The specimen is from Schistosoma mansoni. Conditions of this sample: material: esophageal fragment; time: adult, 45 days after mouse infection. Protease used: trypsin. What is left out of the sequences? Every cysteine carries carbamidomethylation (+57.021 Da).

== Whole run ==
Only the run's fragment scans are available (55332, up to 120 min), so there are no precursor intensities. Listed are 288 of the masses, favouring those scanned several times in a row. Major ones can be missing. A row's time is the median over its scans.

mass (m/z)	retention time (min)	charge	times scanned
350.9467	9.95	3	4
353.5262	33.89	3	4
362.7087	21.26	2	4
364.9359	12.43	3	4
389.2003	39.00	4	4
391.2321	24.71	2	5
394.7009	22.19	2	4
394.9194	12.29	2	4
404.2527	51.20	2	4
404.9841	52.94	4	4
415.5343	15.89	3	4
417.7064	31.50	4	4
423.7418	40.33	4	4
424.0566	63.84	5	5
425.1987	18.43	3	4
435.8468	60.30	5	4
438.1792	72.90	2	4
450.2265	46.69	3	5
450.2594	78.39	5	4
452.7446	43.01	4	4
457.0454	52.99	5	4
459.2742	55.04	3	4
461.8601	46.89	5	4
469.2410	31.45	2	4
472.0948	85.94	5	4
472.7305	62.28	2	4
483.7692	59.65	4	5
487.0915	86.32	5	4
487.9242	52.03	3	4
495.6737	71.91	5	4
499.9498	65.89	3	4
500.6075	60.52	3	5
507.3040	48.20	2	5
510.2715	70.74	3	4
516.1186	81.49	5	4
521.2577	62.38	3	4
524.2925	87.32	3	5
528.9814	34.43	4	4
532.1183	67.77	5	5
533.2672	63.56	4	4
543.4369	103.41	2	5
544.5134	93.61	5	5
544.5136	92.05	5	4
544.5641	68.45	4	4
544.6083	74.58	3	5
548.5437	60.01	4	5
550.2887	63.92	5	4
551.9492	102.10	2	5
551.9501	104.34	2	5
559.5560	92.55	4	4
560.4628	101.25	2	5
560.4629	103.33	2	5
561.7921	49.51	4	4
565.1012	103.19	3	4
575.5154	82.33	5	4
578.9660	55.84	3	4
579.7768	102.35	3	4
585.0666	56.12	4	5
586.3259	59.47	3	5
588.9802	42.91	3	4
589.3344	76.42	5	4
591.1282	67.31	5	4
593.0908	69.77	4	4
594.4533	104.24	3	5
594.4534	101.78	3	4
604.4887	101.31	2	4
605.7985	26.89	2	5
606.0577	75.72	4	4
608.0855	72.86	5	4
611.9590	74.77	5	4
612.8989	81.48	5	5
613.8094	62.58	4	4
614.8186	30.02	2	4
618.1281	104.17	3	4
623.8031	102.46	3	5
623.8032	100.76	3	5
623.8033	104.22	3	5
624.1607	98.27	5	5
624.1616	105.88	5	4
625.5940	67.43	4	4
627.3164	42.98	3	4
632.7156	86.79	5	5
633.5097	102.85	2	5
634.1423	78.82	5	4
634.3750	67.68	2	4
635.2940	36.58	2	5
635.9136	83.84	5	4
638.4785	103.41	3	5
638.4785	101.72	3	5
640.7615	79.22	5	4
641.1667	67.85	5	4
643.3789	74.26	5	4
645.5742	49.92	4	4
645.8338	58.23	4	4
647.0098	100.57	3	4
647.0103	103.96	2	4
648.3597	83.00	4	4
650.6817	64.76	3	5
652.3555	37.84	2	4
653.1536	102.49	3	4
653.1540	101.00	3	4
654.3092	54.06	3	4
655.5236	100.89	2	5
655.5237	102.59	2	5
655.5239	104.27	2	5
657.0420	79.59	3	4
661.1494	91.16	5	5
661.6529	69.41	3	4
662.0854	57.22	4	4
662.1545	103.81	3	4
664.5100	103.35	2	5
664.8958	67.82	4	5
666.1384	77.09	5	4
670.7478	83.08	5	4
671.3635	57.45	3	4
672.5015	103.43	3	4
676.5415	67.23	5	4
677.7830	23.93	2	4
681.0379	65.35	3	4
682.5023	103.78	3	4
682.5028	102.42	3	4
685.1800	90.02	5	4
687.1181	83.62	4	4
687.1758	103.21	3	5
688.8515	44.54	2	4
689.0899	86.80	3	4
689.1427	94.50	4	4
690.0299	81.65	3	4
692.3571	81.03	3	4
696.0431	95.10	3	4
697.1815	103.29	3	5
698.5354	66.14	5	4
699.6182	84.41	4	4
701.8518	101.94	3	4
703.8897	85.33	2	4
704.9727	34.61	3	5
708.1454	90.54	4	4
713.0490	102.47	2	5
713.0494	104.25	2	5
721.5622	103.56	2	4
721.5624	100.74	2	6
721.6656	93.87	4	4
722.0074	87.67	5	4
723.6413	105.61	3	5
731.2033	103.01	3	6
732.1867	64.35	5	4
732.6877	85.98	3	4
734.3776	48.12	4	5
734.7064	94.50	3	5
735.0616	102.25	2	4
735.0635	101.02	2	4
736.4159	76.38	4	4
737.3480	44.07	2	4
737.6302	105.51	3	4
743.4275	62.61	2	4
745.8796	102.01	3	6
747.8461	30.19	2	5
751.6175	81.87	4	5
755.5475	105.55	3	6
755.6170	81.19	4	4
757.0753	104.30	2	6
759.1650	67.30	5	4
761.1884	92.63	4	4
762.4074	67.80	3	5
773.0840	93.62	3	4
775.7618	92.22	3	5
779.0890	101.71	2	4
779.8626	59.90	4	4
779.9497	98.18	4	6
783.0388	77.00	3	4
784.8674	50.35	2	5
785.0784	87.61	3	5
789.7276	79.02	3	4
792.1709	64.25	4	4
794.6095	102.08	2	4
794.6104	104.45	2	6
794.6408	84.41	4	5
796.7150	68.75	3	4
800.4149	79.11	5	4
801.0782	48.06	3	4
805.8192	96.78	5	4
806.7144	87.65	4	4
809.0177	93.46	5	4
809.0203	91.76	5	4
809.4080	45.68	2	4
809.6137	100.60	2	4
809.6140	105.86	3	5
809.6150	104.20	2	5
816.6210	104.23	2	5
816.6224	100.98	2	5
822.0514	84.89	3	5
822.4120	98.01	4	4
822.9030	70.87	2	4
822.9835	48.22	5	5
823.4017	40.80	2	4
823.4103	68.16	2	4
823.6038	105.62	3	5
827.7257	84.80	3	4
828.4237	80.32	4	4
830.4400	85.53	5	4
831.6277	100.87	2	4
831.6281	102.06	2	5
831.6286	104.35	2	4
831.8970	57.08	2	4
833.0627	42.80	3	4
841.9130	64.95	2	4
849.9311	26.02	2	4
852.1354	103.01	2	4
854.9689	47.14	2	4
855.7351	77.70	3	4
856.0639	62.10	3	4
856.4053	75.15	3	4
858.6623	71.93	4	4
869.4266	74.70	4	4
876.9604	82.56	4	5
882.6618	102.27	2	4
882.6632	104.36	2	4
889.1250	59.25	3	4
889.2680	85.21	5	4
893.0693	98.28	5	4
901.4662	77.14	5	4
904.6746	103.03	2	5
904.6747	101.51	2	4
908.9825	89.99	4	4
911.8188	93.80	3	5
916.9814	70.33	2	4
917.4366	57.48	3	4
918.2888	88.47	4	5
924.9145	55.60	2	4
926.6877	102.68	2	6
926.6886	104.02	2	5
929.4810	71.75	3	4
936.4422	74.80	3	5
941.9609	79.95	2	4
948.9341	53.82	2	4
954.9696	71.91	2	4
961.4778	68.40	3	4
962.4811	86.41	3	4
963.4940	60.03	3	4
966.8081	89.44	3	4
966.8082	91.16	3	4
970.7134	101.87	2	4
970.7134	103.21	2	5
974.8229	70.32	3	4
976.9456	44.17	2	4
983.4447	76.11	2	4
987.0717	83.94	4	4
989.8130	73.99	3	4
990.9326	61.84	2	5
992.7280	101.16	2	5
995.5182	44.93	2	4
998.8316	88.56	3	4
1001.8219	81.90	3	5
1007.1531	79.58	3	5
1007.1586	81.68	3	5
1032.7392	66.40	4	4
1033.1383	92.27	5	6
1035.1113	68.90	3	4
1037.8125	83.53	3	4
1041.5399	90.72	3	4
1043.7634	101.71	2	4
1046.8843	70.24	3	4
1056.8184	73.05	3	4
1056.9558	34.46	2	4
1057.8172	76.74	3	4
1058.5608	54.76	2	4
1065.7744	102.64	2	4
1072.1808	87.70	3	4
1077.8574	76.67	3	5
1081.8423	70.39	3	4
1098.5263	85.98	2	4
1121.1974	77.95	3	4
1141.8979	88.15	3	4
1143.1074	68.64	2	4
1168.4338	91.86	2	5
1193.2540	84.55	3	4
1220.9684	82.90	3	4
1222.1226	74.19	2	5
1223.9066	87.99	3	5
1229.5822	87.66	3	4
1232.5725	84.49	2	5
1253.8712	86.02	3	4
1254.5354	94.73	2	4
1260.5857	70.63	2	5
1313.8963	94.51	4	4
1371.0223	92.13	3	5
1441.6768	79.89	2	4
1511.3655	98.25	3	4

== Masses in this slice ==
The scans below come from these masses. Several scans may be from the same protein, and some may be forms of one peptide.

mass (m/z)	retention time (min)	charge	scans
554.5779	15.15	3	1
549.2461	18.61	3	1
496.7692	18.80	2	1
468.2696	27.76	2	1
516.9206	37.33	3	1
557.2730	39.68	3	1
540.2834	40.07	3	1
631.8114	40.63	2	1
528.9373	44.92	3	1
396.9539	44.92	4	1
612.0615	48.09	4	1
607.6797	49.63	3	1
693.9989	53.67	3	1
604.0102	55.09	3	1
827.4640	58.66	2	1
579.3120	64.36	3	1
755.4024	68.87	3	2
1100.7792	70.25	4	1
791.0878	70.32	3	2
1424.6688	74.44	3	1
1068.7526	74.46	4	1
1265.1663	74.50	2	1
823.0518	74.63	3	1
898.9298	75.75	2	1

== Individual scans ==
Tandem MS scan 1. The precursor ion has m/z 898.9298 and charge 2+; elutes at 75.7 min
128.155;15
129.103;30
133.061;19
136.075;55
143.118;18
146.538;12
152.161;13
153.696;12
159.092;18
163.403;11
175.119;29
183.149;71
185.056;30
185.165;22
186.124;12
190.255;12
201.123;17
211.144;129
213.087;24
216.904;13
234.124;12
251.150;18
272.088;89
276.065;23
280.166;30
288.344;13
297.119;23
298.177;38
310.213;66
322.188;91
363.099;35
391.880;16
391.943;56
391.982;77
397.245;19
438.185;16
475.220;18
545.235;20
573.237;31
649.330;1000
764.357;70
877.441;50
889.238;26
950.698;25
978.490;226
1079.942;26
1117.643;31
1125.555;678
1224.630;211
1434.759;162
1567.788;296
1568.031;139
Labelled peaks: 649.330: y5, 1125.555: y9, 978.490: y8, 1224.630: y10, 1434.759: y12, 211.144: int PL, 322.188: y2, 183.149: int PL-CO, 764.357: y6, 310.213: int PLV, 877.441: y7, 298.177: int SPL, 363.099: b3, 573.237: b5, 280.166: int SPL-H2O, 175.119: y1, 213.087: int DP, 276.065: b2, 545.235: a5, 397.245: int SPLV, 475.220: int PTEF
Best candidate: DCSPLVFTIDPTEFR
Reliability: 99%

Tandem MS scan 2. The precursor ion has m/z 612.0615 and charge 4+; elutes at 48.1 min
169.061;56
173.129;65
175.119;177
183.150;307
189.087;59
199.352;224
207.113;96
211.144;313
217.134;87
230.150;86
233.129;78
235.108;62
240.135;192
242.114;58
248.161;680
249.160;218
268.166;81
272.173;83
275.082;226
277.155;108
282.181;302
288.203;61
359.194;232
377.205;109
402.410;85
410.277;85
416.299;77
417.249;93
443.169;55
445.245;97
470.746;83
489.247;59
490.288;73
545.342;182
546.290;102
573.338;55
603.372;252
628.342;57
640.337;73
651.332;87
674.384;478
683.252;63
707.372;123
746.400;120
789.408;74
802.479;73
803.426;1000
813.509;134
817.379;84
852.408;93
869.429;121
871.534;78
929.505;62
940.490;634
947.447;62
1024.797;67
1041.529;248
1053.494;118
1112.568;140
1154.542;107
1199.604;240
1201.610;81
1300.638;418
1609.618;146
Labelled peaks: 803.426: y7, 248.161: y2, 940.490: y8, 1300.638: y12, 211.144: int PL, 183.150: int PL-CO, 282.181: int PLA, 1041.529: y9, 1199.604: y11, 359.194: y3-H2O, 275.082: b2, 249.160: int YL-CO, 1112.568: y10, 707.372: y13^2+, 869.429: b8, 746.400: y6, 377.205: y3, 277.155: int YL, 445.245: int PLAY, 207.113: int AY-CO, 852.408: b8-NH3, 230.150: y2-H2O, 410.277: int KPLA, 470.746: y8^2+, 929.505: y17^2+, 235.108: int AY, 189.087: int TS
Best candidate: NCGQKPLAYLTSATHGLQQETK
Reliability: 99%

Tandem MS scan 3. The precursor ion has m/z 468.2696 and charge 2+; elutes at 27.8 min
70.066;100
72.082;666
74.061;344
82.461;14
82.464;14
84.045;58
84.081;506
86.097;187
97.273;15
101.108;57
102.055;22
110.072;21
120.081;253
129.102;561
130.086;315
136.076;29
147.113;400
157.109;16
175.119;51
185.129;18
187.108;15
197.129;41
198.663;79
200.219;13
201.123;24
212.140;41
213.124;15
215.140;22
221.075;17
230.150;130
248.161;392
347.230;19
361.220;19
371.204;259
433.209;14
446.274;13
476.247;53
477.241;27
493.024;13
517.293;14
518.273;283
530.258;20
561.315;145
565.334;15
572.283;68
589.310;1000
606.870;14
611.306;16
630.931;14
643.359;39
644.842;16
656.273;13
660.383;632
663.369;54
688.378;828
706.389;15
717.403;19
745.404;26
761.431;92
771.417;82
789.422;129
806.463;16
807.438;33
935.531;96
Labelled peaks: 589.310: b5, 688.378: b6, 72.082: Imm-V, 660.383: a6, 129.102: y1-H2O, 84.081: Imm-K-NH3, 147.113: y1, 248.161: y2, 74.061: Imm-T, 130.086: y1-NH3, 518.273: b4, 371.204: b3, 120.081: Imm-F, 561.315: a5, 230.150: y2-H2O, 789.422: b7, 935.531: p, 761.431: a7, 771.417: b7-H2O, 572.283: b5-NH3, 101.108: Imm-K, 201.123: y4-NH3^2+, 347.230: y3, 565.334: y5, 433.209: int VDFA
Best candidate: RVDFAVTK
Reliability: 99%

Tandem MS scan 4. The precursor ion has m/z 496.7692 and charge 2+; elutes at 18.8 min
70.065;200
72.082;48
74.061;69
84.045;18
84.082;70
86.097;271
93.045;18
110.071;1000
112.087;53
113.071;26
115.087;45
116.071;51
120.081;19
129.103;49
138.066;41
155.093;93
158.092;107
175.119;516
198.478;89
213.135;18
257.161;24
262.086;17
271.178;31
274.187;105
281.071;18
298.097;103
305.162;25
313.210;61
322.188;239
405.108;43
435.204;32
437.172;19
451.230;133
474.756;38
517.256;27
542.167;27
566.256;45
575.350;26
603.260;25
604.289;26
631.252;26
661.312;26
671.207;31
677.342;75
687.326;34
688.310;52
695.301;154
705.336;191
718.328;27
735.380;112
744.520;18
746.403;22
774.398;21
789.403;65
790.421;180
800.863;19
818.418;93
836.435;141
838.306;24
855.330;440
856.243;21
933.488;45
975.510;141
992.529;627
Labelled peaks: 992.529: p, 175.119: y1, 86.097: Imm-L/I, 705.336: b6, 790.421: a7, 836.435: y7, 735.380: y6, 158.092: y1-NH3, 818.418: b7, 677.342: a6, 74.061: Imm-T, 112.087: Imm-R-NH3, 688.310: b6-NH3, 72.082: Imm-V, 687.326: b6-H2O, 271.178: y2-NH3, 517.256: b4, 575.350: y5, 604.289: b5
Best candidate: RTCVSTIR
Reliability: 99%

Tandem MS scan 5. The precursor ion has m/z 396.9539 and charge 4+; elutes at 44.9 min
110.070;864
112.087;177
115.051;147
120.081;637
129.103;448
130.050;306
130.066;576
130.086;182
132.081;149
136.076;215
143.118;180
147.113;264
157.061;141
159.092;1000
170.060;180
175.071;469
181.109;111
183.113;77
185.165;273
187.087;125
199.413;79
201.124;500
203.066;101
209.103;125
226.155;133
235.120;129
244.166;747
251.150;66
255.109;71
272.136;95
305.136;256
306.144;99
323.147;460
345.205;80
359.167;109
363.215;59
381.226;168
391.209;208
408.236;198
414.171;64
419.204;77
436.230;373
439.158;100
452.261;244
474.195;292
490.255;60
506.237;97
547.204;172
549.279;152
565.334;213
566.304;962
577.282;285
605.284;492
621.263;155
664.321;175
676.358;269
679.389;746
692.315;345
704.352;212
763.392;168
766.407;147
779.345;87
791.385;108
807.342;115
Labelled peaks: 159.092: Imm-W, 566.304: y5, 110.070: Imm-H, 244.166: y2, 679.389: y6, 120.081: Imm-F, 605.284: int DRFW, 175.071: a2, 323.147: int NAH, 129.103: y1-H2O, 436.230: int LNAH, 474.195: b4, 147.113: y1, 452.261: y4, 130.086: y1-NH3, 112.087: Imm-R-NH3, 381.226: y3, 621.263: b5, 549.279: y5-NH3, 226.155: y2-H2O, 235.120: int HP, 209.103: int AH, 807.342: b6, 181.109: int AH-CO, 359.167: int SDR, 203.066: b2, 506.237: int SDRF, 272.136: int DR, 779.345: a6, 419.204: int DRF, 490.255: int RFW, 363.215: y3-H2O
Best candidate: DSDRFWVLNAHPK
Reliability: 99%

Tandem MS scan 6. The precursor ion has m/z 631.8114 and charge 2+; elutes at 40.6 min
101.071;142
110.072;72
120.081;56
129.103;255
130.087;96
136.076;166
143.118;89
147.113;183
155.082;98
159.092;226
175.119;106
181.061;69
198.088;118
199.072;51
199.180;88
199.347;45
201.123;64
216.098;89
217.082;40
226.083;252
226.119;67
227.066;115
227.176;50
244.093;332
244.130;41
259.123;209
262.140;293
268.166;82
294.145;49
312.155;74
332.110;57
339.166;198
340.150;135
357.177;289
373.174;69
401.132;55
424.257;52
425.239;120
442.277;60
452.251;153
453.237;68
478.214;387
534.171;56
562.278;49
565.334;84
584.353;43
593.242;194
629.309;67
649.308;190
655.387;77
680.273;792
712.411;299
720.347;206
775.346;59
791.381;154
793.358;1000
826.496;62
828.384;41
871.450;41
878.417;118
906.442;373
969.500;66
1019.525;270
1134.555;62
Labelled peaks: 793.358: y7, 680.273: y6, 478.214: y4, 906.442: y8, 244.093: b2, 262.140: y2, 357.177: b3, 1019.525: y9, 129.103: y1-H2O, 226.083: b2-H2O, 339.166: b3-H2O, 593.242: y5, 147.113: y1, 452.251: b4-H2O, 101.071: a1, 340.150: b3-NH3, 227.066: b2-NH3, 130.087: y1-NH3, 216.098: a2, 199.180: int LL-CO, 565.334: b5-H2O, 373.174: y3-H2O, 453.237: b4-NH3, 201.123: int LS, 1134.555: y10, 775.346: y7-H2O, 332.110: int DSE, 199.072: int SE-H2O, 227.176: int LL, 244.130: y2-H2O, 217.082: int SE
Best candidate: QDLLLSDSEDK
Reliability: 99%
Probable co-eluting peptide: YGTNLGAAAPLGR (2+), giving 175.119: y1, 442.277: y4, 584.353: y6, 655.387: y7, 712.411: y8

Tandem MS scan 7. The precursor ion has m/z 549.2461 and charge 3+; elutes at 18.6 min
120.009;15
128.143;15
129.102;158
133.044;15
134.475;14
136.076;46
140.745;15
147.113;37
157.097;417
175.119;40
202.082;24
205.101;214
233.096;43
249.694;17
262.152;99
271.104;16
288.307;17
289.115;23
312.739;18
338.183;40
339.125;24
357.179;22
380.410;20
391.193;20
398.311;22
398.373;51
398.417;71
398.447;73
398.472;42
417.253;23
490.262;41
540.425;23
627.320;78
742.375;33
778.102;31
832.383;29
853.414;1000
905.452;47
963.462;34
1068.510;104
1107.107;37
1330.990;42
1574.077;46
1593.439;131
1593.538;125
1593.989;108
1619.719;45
Labelled peaks: 853.414: y7, 205.101: a2, 1068.510: y9, 262.152: y2, 627.320: y5, 233.096: b2, 490.262: y4, 175.119: y1, 963.462: y8-H2O, 202.082: int SN, 289.115: int SSN, 391.193: y3, 271.104: int SSN-H2O
Best candidate: TMGSSNSQPEHVESR
Reliability: 99%

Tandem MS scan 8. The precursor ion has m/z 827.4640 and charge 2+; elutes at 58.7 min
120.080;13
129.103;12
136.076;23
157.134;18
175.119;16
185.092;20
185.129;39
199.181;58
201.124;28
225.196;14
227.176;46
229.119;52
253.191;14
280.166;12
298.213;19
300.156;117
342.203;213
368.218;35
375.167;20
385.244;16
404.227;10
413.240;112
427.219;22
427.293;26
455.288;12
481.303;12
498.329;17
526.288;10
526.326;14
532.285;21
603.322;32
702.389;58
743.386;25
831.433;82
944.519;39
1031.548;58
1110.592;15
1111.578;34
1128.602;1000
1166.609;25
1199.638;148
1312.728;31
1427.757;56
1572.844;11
Labelled peaks: 1128.602: y10, 342.203: b3, 1199.638: y11, 300.156: int DLA, 413.240: int LDLA, 831.433: y7, 702.389: y6, 199.181: a2, 1031.548: y9, 1427.757: y13, 229.119: int LD, 227.176: b2, 944.519: y8, 185.129: int LA, 1111.578: y10-NH3, 603.322: y5, 1312.728: y12, 201.124: int SI, 427.293: a4, 427.219: int PSIE, 532.285: y4, 185.092: int PS, 157.134: int LA-CO, 498.329: a5, 175.119: y1, 1110.592: y10-H2O, 526.326: b5, 455.288: b4, 526.288: int PSIEV, 404.227: y3
Best candidate: LLDLAPSIEVAQQTR
Reliability: 99%

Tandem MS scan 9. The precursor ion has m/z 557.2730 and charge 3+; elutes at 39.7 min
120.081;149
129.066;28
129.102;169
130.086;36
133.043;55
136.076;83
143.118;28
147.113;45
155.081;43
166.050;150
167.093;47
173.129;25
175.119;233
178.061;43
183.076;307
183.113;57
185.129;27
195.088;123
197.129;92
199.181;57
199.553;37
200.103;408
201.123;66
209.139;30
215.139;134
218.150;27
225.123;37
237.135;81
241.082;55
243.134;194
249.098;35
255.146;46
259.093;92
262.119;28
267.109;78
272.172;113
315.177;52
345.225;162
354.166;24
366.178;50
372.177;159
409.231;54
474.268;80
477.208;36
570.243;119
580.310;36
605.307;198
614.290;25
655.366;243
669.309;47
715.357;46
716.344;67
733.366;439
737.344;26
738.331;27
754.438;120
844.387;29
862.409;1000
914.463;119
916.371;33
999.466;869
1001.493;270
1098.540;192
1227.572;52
Labelled peaks: 1001.493: y8, 655.366: y5, 175.119: y1, 120.081: Imm-F, 195.088: b2, 754.438: y6, 914.463: y7, 570.243: b5, 272.172: y2, 133.043: Imm-C(cam), 409.231: y3, 167.093: a2, 669.309: b6, 255.146: y2-NH3, 916.371: b8, 738.331: b7-H2O
Best candidate: GHFNNVSCVVFHPR
Reliability: 99%

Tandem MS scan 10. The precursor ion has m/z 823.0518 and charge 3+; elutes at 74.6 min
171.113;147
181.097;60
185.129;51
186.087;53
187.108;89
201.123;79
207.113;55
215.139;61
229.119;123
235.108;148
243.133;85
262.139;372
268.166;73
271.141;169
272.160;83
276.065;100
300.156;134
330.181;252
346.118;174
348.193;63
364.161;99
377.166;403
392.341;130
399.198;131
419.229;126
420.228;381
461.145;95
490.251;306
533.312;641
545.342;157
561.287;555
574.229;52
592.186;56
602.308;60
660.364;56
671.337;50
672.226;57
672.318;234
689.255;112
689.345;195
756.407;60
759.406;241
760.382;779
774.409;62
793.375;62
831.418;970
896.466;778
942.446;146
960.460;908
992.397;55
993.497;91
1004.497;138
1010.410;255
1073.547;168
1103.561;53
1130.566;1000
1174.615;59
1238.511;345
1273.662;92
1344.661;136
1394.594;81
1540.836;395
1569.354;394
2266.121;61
Labelled peaks: 1130.566: y11, 831.418: y8, 960.460: y9, 760.382: y7, 561.287: y5, 377.166: y3, 262.139: y2, 1238.511: b11, 490.251: y4, 1010.410: b9, 330.181: b3-H2O, 672.318: y6-NH3, 689.345: y6, 346.118: int CGQ, 271.141: int AAQ, 1073.547: y10, 235.108: b2, 171.113: int GL, 942.446: y9-H2O, 1344.661: y13, 300.156: int GLE, 419.229: b4, 229.119: int LD, 276.065: int DC, 461.145: int DCGQ, 243.133: int LE, 272.160: int SLA, 1394.594: b13, 201.123: int SL, 348.193: b3, 215.139: int LE-CO, 992.397: b9-H2O, 207.113: a2, 186.087: int GQ, 185.129: int LA, 671.337: y6-H2O
Best candidate: FSLAMDCGQLDVGLEAAQALDDK
Reliability: 99%

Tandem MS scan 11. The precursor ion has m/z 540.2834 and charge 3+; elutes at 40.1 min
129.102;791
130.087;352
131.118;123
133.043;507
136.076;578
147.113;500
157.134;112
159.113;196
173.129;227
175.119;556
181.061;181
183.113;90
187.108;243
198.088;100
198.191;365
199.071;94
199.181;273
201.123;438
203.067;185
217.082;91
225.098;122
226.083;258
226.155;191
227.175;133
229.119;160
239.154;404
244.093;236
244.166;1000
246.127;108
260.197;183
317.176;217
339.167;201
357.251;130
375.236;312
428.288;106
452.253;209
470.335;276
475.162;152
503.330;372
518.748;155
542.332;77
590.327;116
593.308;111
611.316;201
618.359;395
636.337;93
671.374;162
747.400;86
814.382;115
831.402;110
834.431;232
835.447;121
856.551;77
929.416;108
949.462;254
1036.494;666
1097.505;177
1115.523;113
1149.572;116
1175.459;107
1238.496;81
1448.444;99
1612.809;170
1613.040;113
Compared with scan 6, the neutral mass is about 356.22 Da heavier. The peaks in common include that scan's b2. Shifted by that mass: scan 6's y1 to 503.330 (y4 here), y2 to 618.359 (y5 here), y4 to 834.431 (y7 here), y5 to 949.462 (y8 here), y6 to 1036.494 (y9 here).
Labelled peaks: 1036.494: y9, 175.119: y1, 618.359: y5, 503.330: y4, 375.236: y3, 226.083: b2-H2O, 949.462: y8, 244.093: b2, 834.431: y7, 452.253: b4-H2O, 339.167: b3-H2O, 518.748: y9^2+, 1149.572: y10, 747.400: y6
Best candidate: QDLLLSDSEDKSIR
Reliability: 99%

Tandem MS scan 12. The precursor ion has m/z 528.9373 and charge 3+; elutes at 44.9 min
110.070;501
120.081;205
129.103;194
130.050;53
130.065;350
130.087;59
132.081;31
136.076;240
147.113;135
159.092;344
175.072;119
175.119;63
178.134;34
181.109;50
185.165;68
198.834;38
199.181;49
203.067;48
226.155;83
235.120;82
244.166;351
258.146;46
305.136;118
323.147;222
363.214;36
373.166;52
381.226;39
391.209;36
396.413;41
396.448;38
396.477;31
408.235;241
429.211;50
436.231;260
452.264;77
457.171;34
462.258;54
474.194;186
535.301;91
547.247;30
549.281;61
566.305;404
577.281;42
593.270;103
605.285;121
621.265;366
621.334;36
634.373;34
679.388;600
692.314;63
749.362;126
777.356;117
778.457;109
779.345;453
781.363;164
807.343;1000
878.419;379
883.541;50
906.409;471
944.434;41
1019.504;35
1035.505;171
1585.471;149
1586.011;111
Same neutral mass as scan 5, in a different charge state and at about the same time. Recurring here: scan 5's b5, b6, y1, y2, y3, y4, y5 and y6.
Labelled peaks: 807.343: b6, 679.388: y6, 110.070: Imm-H, 906.409: b7, 779.345: a6, 566.305: y5, 878.419: a7, 621.265: b5, 244.166: y2, 159.092: Imm-W, 436.231: int LNAH, 323.147: int NAH, 120.081: Imm-F, 129.103: y1-H2O, 474.194: b4, 147.113: y1, 605.285: int DRFW, 175.072: a2, 778.457: y7, 593.270: a5, 226.155: y2-H2O, 235.120: int HP, 452.264: y4, 549.281: y5-NH3, 130.087: y1-NH3, 203.067: b2, 381.226: y3, 363.214: y3-H2O, 1019.504: b8, 457.171: b4-NH3
Best candidate: DSDRFWVLNAHPK
Reliability: 99%

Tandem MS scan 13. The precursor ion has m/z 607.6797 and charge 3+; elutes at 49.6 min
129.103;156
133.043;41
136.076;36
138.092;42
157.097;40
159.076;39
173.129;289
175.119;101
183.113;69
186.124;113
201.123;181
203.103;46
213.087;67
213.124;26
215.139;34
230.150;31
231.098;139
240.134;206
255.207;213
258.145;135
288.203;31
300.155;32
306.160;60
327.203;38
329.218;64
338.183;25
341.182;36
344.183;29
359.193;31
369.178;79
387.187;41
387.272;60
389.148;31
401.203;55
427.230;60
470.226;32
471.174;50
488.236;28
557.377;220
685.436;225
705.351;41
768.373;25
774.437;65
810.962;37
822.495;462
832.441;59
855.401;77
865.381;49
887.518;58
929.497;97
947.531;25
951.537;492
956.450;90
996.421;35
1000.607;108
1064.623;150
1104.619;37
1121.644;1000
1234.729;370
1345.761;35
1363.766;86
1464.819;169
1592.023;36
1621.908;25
Labelled peaks: 1121.644: y10, 951.537: y8, 822.495: y7, 1234.729: y11, 173.129: a2, 685.436: y6, 557.377: y5, 240.134: b3-H2O, 201.123: b2, 1464.819: y13, 129.103: int GV-CO, 1064.623: y9, 231.098: int TE, 258.145: b3, 175.119: y1, 1363.766: y12, 183.113: b2-H2O, 213.087: int TE-H2O, 387.272: y3, 401.203: int TEIG, 203.103: int TE-CO, 387.187: int GVTE, 157.097: int GV, 159.076: int TG, 810.962: y15^2+, 1104.619: y10-NH3, 1345.761: y12-H2O, 300.155: int EIG, 230.150: a3, 288.203: y2, 359.193: int TGVT, 344.183: int TEI
Best candidate: VTGVTEIGIEHQGLVIR
Reliability: 99%
Probable co-eluting peptide: SIHHMVCMCLDIPDEEIKAK (4+), giving 338.183: b3, 705.351: b6, 832.441: y7, 865.381: b7, 929.497: y8, 996.421: b8

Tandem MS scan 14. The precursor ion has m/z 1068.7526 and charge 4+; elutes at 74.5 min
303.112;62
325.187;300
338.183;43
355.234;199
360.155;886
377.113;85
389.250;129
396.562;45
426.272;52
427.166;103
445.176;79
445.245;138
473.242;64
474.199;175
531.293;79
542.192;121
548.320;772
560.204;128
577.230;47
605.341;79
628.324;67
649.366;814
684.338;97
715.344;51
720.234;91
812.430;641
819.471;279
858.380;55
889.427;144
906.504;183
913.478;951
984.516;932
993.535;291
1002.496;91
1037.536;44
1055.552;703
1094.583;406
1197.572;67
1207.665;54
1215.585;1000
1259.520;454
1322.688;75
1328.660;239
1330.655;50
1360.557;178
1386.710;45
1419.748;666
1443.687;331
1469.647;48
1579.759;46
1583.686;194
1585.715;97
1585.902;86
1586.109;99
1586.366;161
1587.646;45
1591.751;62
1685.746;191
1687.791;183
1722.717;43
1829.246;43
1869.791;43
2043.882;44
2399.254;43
Labelled peaks: 1215.585: y10, 913.478: y7, 984.516: y8, 360.155: int PFD, 649.366: y5, 548.320: y4, 1055.552: y9, 812.430: y6, 1443.687: y12, 325.187: y5^2+, 1328.660: y11, 355.234: b3, 474.199: int NPFD, 684.338: int PLNPFD, 1002.496: b9, 377.113: int CES, 531.293: y4-NH3, 1197.572: y10-H2O, 473.242: int PFDI, 303.112: int CAA, 426.272: b4, 715.344: b6, 1037.536: y9-H2O, 338.183: y2
Best candidate: ILQACESVTPNEDSHTLSYDPLNPFDICAATYTPIYR
Reliability: 90%

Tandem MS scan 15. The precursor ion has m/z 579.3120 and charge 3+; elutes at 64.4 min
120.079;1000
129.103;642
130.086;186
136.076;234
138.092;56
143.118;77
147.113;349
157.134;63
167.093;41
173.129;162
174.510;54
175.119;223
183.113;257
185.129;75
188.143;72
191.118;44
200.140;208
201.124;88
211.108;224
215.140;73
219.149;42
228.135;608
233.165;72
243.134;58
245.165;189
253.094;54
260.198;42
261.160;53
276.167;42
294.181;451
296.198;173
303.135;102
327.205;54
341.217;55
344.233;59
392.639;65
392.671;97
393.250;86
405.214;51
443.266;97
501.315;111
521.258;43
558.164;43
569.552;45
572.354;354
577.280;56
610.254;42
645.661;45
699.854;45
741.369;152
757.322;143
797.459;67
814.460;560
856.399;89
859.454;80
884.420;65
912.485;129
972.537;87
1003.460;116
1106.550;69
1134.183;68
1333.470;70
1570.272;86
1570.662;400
Labelled peaks: 120.079: Imm-F, 129.103: y1-H2O, 228.135: b2, 294.181: y2, 147.113: y1, 211.108: b2-NH3, 200.140: a2, 130.086: y1-NH3, 912.485: y8, 393.250: y3, 797.459: y7, 341.217: b3, 405.214: int TGFV
Best candidate: LNLFAAGHDTGFVVFK
Reliability: 99%

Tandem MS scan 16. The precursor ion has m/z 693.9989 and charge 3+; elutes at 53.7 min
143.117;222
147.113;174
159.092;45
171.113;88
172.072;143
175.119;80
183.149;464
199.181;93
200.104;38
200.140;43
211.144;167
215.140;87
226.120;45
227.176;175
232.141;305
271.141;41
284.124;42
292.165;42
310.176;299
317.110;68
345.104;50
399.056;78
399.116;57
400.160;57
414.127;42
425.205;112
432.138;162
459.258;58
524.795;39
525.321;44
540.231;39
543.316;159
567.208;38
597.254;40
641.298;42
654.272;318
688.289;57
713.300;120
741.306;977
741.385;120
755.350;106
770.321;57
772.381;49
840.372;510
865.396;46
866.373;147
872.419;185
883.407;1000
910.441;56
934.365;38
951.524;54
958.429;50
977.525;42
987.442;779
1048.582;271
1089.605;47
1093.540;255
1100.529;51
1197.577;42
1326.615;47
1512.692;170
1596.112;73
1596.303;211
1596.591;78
Labelled peaks: 883.407: b8, 741.306: y7, 987.442: y9, 840.372: y8, 183.149: int PL-CO, 654.272: y6, 310.176: y2, 1093.540: b10, 143.117: a2, 147.113: y1, 211.144: int PL, 866.373: b8-NH3, 425.205: y3, 755.350: b7, 171.113: b2, 317.110: int SGGD, 400.160: int DFH, 1100.529: y10, 345.104: int GGDD, 958.429: b18-H2O^2+, 865.396: b8-H2O, 226.120: int QP, 292.165: y2-H2O, 641.298: b6, 1197.577: y11, 597.254: y5, 540.231: y4
Best candidate: GIDFHANQPLFVSGGDDYK
Reliability: 99%

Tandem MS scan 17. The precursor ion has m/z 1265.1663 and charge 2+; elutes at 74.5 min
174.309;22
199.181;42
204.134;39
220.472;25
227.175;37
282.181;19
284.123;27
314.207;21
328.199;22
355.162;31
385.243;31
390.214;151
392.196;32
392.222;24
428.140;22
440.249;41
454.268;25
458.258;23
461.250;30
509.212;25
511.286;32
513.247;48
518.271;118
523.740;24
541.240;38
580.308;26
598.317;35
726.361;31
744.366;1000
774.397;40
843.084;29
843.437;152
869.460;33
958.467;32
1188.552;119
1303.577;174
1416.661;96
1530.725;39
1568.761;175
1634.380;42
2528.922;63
Labelled peaks: 744.366: y7, 1303.577: y12, 843.437: y8, 390.214: y3, 1188.552: y11, 518.271: y5, 1416.661: y13, 199.181: a2, 204.134: y2, 541.240: int PEGAW, 227.175: b2, 958.467: y9, 385.243: b4, 355.162: int PEGA, 726.361: y7-H2O, 461.250: y4, 284.123: int PEG, 454.268: b5-H2O, 314.207: int SLL
Best candidate: LIGTSVASASLLLDTEDVPEGAWGK
Reliability: 90%

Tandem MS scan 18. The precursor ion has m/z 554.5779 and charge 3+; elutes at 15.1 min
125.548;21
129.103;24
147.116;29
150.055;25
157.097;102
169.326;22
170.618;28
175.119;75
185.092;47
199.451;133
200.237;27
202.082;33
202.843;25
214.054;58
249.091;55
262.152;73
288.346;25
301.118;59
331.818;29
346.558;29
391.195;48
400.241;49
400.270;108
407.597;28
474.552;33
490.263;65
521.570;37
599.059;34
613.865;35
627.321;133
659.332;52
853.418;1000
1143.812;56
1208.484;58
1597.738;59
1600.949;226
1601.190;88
Relative to scan 7, this peptide measures about 16.00 Da heavier. Shared peaks include that scan's y1, y2, y3, y4, y5 and y7. Shifted by that mass: that scan's b2 to 249.091.
Labelled peaks: 853.418: y7, 627.321: y5, 175.119: y1, 262.152: y2, 490.263: y4, 249.091: b2, 391.195: y3, 185.092: b2-CH4SO, 202.082: int SN
Best candidate: TM[+15.9949]GSSNSQPEHVESR
Reliability: 99%

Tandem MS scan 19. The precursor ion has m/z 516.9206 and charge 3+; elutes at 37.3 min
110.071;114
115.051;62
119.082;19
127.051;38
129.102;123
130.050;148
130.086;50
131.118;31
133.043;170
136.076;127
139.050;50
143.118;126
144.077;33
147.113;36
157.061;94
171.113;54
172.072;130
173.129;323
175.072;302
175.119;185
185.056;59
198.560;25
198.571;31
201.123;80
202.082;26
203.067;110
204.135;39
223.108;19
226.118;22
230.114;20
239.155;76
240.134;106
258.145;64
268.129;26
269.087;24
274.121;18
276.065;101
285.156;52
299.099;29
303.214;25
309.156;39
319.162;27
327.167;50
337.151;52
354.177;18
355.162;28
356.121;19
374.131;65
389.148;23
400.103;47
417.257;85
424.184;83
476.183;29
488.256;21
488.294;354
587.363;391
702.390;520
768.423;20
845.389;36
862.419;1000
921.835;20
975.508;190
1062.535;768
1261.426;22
Labelled peaks: 862.419: y7, 1062.535: y9, 702.390: y6, 587.363: y5, 488.294: y4, 173.129: int IS-CO, 175.072: a2, 975.508: y8, 175.119: y1, 133.043: Imm-C(cam), 172.072: int NG, 143.118: int GI-CO, 203.067: b2, 240.134: int GIS-H2O, 276.065: int CD, 417.257: y3, 201.123: int IS, 374.131: b4, 258.145: int GIS, 185.056: b2-H2O, 171.113: int GI, 285.156: int NGI, 845.389: y7-NH3, 144.077: int NG-CO, 476.183: int SLCD, 299.099: b3-H2O, 202.082: int SN, 303.214: y2, 389.148: int LCD, 488.256: y8^2+, 356.121: b4-H2O, 274.121: int LC
Best candidate: DSNGISLCDVANKR
Reliability: 99%

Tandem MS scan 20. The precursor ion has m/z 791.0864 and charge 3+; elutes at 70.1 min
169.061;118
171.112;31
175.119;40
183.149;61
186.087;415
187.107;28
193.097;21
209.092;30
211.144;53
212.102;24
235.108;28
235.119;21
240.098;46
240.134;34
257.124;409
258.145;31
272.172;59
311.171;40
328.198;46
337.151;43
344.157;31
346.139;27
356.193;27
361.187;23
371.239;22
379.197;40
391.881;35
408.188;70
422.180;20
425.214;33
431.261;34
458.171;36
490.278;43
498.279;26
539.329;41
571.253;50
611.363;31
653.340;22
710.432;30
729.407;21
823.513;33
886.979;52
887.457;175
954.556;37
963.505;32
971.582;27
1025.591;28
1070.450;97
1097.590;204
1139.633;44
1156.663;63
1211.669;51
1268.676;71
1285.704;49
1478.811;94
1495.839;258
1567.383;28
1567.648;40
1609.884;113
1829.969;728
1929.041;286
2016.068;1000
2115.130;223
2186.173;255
Labelled peaks: 2016.068: y18, 1829.969: y16, 186.087: b2, 257.124: b3, 1929.041: y17, 1495.839: y13, 2186.173: y20, 2115.130: y19, 169.061: b2-NH3, 1609.884: y14, 1478.811: y13-NH3, 1268.676: y11-NH3, 1156.663: y10, 183.149: int PI-CO, 272.172: y2, 211.144: int PI, 886.979: y15^2+, 1285.704: y11, 328.198: a4, 240.098: b3-NH3, 1139.633: y10-NH3, 175.119: y1, 954.556: y8-NH3, 240.134: int AVS-H2O, 425.214: b5-H2O, 823.513: y7-NH3, 171.112: int AV, 611.363: y5-NH3, 258.145: int AVS, 710.432: y6-NH3, 1025.591: y9-NH3, 187.107: int VS, 356.193: b4, 971.582: y8, 498.279: y4-NH3, 212.102: int NP
Best candidate: GQAVSVGYNPIENAMLVLSRPR
Reliability: 90%
Probable co-eluting peptide: SKYPLITGSLVLPIPHYPAFR (3+), giving 379.197: b3, 490.278: y4, 653.340: y5, 887.457: y7, 1097.590: y9

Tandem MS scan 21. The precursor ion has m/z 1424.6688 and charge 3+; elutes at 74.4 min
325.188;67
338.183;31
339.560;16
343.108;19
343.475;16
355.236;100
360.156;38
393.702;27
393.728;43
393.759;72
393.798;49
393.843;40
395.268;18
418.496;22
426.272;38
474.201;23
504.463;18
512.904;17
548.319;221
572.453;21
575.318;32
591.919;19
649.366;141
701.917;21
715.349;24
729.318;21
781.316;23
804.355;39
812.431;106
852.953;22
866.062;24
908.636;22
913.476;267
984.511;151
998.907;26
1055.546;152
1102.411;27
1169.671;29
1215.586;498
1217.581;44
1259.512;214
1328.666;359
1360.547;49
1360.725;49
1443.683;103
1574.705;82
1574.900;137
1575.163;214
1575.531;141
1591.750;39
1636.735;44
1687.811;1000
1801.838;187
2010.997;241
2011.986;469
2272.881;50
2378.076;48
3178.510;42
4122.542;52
Same neutral mass as scan 14, in a different charge state and at about the same time. Shared peaks include that scan's y5^2+, y6, y7, y8, y9, y10, y11 and y12.
Labelled peaks: 1687.811: y14, 1215.586: y10, 2011.986: y17, 1328.666: y11, 913.476: y7, 548.319: y4, 1801.838: y15, 1055.546: y9, 984.511: y8, 649.366: y5, 812.431: y6, 1443.683: y12, 355.236: b3, 325.188: y5^2+, 426.272: b4, 360.156: int PFD, 338.183: y2, 715.349: b6, 474.201: int NPFD
Best candidate: ILQACESVTPNEDSHTLSYDPLNPFDICAATYTPIYR
Reliability: 90%

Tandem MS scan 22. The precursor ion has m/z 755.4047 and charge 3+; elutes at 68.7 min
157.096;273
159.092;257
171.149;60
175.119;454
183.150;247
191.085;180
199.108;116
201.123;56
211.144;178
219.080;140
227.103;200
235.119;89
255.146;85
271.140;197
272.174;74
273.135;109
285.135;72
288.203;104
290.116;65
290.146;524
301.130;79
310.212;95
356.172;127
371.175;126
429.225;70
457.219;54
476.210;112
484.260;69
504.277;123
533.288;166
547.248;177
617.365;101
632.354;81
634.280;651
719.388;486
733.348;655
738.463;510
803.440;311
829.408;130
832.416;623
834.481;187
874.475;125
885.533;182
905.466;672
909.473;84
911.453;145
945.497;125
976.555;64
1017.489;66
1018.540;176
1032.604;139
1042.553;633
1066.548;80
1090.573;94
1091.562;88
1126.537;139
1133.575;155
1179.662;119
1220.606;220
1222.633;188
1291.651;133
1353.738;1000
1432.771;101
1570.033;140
Labelled peaks: 1353.738: y13, 733.348: y7, 634.280: y6, 1042.553: y10, 832.416: y8, 290.146: y2, 175.119: y1, 157.096: b2, 159.092: Imm-W, 183.150: int LP-CO, 271.140: b3, 1222.633: b11, 211.144: int LP, 547.248: y5, 911.453: b8, 356.172: int AFH, 945.497: y9, 199.108: int PT, 476.210: y4, 273.135: int NW-CO, 1432.771: b13, 310.212: int PIV, 235.119: int HP, 301.130: int NW, 285.135: int FH, 429.225: a4, 457.219: b4
Best candidate: GVNWVAFHPTLPIVVSAADDR
Reliability: 90%
Probable co-eluting peptide: GVQPANEPIGHFYLSQTFFFPQIRPK (4+), giving 738.463: y6, 885.533: y7, 1032.604: y8, 1179.662: y9

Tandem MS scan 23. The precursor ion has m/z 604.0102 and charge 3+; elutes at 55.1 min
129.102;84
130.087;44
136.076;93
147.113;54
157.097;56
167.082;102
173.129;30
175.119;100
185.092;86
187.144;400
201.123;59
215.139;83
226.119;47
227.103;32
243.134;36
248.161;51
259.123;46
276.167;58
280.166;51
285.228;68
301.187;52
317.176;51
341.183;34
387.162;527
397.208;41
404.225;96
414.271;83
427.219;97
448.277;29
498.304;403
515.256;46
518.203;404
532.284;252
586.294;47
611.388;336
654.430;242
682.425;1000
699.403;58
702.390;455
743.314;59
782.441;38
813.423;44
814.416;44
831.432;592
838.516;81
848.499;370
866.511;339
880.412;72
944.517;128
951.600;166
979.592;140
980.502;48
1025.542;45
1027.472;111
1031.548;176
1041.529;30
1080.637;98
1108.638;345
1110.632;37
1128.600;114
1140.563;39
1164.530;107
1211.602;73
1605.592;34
Relative to scan 8, this peptide measures about 156.10 Da heavier. The peaks in common include scan 8's y1, y3, y4, y6, y7, y8, y9 and y10. Moved by the same mass: scan 8's b3 to 498.304 (b4 here), b4 to 611.388 (b5 here), b5 to 682.425 (b6 here).
Labelled peaks: 682.425: b6, 831.432: y7, 702.390: y6, 498.304: b4, 848.499: b8-H2O, 1108.638: b10, 866.511: b8, 611.388: b5, 532.284: y4, 654.430: a6, 1031.548: y9, 951.600: a9, 979.592: b9, 944.517: y8, 1128.600: y10, 167.082: int PS-H2O, 175.119: y1, 1080.637: a10, 427.219: int PSIE, 404.225: y3, 185.092: int PS, 215.139: int IE-CO, 838.516: a8, 201.123: int SI, 276.167: y2, 157.097: int PS-CO, 586.294: y5-NH3, 515.256: y4-NH3, 813.423: y7-H2O, 397.208: int DLAP, 243.134: int IE, 173.129: int SI-CO
Best candidate: RLLDLAPSIEVAQQTR
Reliability: 99%

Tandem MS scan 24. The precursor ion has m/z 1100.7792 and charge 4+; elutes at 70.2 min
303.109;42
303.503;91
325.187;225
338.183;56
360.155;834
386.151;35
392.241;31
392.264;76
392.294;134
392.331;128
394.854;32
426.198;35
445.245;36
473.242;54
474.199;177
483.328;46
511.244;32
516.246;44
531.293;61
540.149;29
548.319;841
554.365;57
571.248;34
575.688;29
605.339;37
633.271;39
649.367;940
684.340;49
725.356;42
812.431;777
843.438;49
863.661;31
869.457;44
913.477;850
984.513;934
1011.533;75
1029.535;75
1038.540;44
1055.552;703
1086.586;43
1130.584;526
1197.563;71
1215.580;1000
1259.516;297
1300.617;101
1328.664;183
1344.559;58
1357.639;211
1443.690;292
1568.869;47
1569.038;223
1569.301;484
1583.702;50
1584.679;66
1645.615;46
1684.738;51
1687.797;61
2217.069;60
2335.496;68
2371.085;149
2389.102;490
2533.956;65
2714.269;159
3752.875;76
Against scan 21, this peptide measures about 128.10 Da heavier. Recurring here: scan 21's y5^2+, y6, y7, y8, y9, y10, y11 and y12. Moved by the same mass: scan 21's b3 to 483.328 (b4 here), b4 to 554.365 (b5 here), b6 to 843.438 (b7 here).
Labelled peaks: 1215.580: y10, 649.367: y5, 984.513: y8, 913.477: y7, 548.319: y4, 360.155: int PFD, 812.431: y6, 1055.552: y9, 1130.584: b10, 2389.102: b21, 1443.690: y12, 325.187: y5^2+, 1328.664: y11, 474.199: int NPFD, 2371.085: b21-H2O, 1029.535: b9, 1011.533: b9-H2O, 1197.563: y10-H2O, 531.293: y4-NH3, 554.365: b5, 338.183: y2, 473.242: int PFDI, 843.438: b7, 483.328: b4, 633.271: int PFDIC
Best candidate: KILQACESVTPNEDSHTLSYDPLNPFDICAATYTPIYR
Reliability: 90%

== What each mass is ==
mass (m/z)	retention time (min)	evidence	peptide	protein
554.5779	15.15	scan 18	TM[+15.9949]GSSNSQPEHVESR	Coatomer subunit alpha (A0A5K4F234)
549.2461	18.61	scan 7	TMGSSNSQPEHVESR	Coatomer subunit alpha (A0A5K4F234)
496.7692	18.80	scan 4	RTCVSTIR	Coatomer subunit alpha (A0A5K4F234)
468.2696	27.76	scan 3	RVDFAVTK	Coatomer subunit alpha (A0A5K4F234)
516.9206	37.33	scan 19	DSNGISLCDVANKR	Coatomer subunit alpha (A0A5K4F234)
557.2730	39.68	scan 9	GHFNNVSCVVFHPR	Coatomer subunit alpha (A0A5K4F234)
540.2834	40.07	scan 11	QDLLLSDSEDKSIR	Coatomer subunit alpha (A0A5K4F234)
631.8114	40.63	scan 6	QDLLLSDSEDK	Coatomer subunit alpha (A0A5K4F234)
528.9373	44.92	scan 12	DSDRFWVLNAHPK	Coatomer subunit alpha (A0A5K4F234)
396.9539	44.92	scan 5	DSDRFWVLNAHPK	Coatomer subunit alpha (A0A5K4F234)
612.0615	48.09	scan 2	NCGQKPLAYLTSATHGLQQETK	Coatomer subunit alpha (A0A5K4F234)
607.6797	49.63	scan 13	VTGVTEIGIEHQGLVIR	Coatomer subunit alpha (A0A5K4F234)
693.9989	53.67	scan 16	GIDFHANQPLFVSGGDDYK	Coatomer subunit alpha (A0A5K4F234)
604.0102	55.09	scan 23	RLLDLAPSIEVAQQTR	Coatomer subunit alpha (A0A5K4F234)
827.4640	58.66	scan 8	LLDLAPSIEVAQQTR	Coatomer subunit alpha (A0A5K4F234)
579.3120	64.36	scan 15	LNLFAAGHDTGFVVFK	Coatomer subunit alpha (A0A5K4F234)
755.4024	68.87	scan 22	GVNWVAFHPTLPIVVSAADDR	Coatomer subunit alpha (A0A5K4F234)
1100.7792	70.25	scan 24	KILQACESVTPNEDSHTLSYDPLNPFDICAATYTPIYR	Coatomer subunit alpha (A0A5K4F234)
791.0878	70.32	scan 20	GQAVSVGYNPIENAMLVLSRPR	Coatomer subunit alpha (A0A5K4F234)
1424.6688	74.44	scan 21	ILQACESVTPNEDSHTLSYDPLNPFDICAATYTPIYR	Coatomer subunit alpha (A0A5K4F234)
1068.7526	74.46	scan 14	ILQACESVTPNEDSHTLSYDPLNPFDICAATYTPIYR	Coatomer subunit alpha (A0A5K4F234)
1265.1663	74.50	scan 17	LIGTSVASASLLLDTEDVPEGAWGK	Coatomer subunit alpha (A0A5K4F234)
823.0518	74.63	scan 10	FSLAMDCGQLDVGLEAAQALDDK	Coatomer subunit alpha (A0A5K4F234)
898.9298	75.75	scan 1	DCSPLVFTIDPTEFR	Coatomer subunit alpha (A0A5K4F234)

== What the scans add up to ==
- Scans 1, 2, 3, 4, 5, 6, 7, 8, 9, 10, 11, 12, 13, 14, 15, 16, 17, 18, 19, 20, 21, 22, 23 and 24: 21 peptides of Coatomer subunit alpha (A0A5K4F234). These scans cover residues 58-76, 228-248, 268-295, 302-309, 311-339, 364-371, 383-404, 432-446, 503-516, 620-634, 685-707, 787-808, 898-922, 1208-1261 and 1286-1302 of its 1306 residues.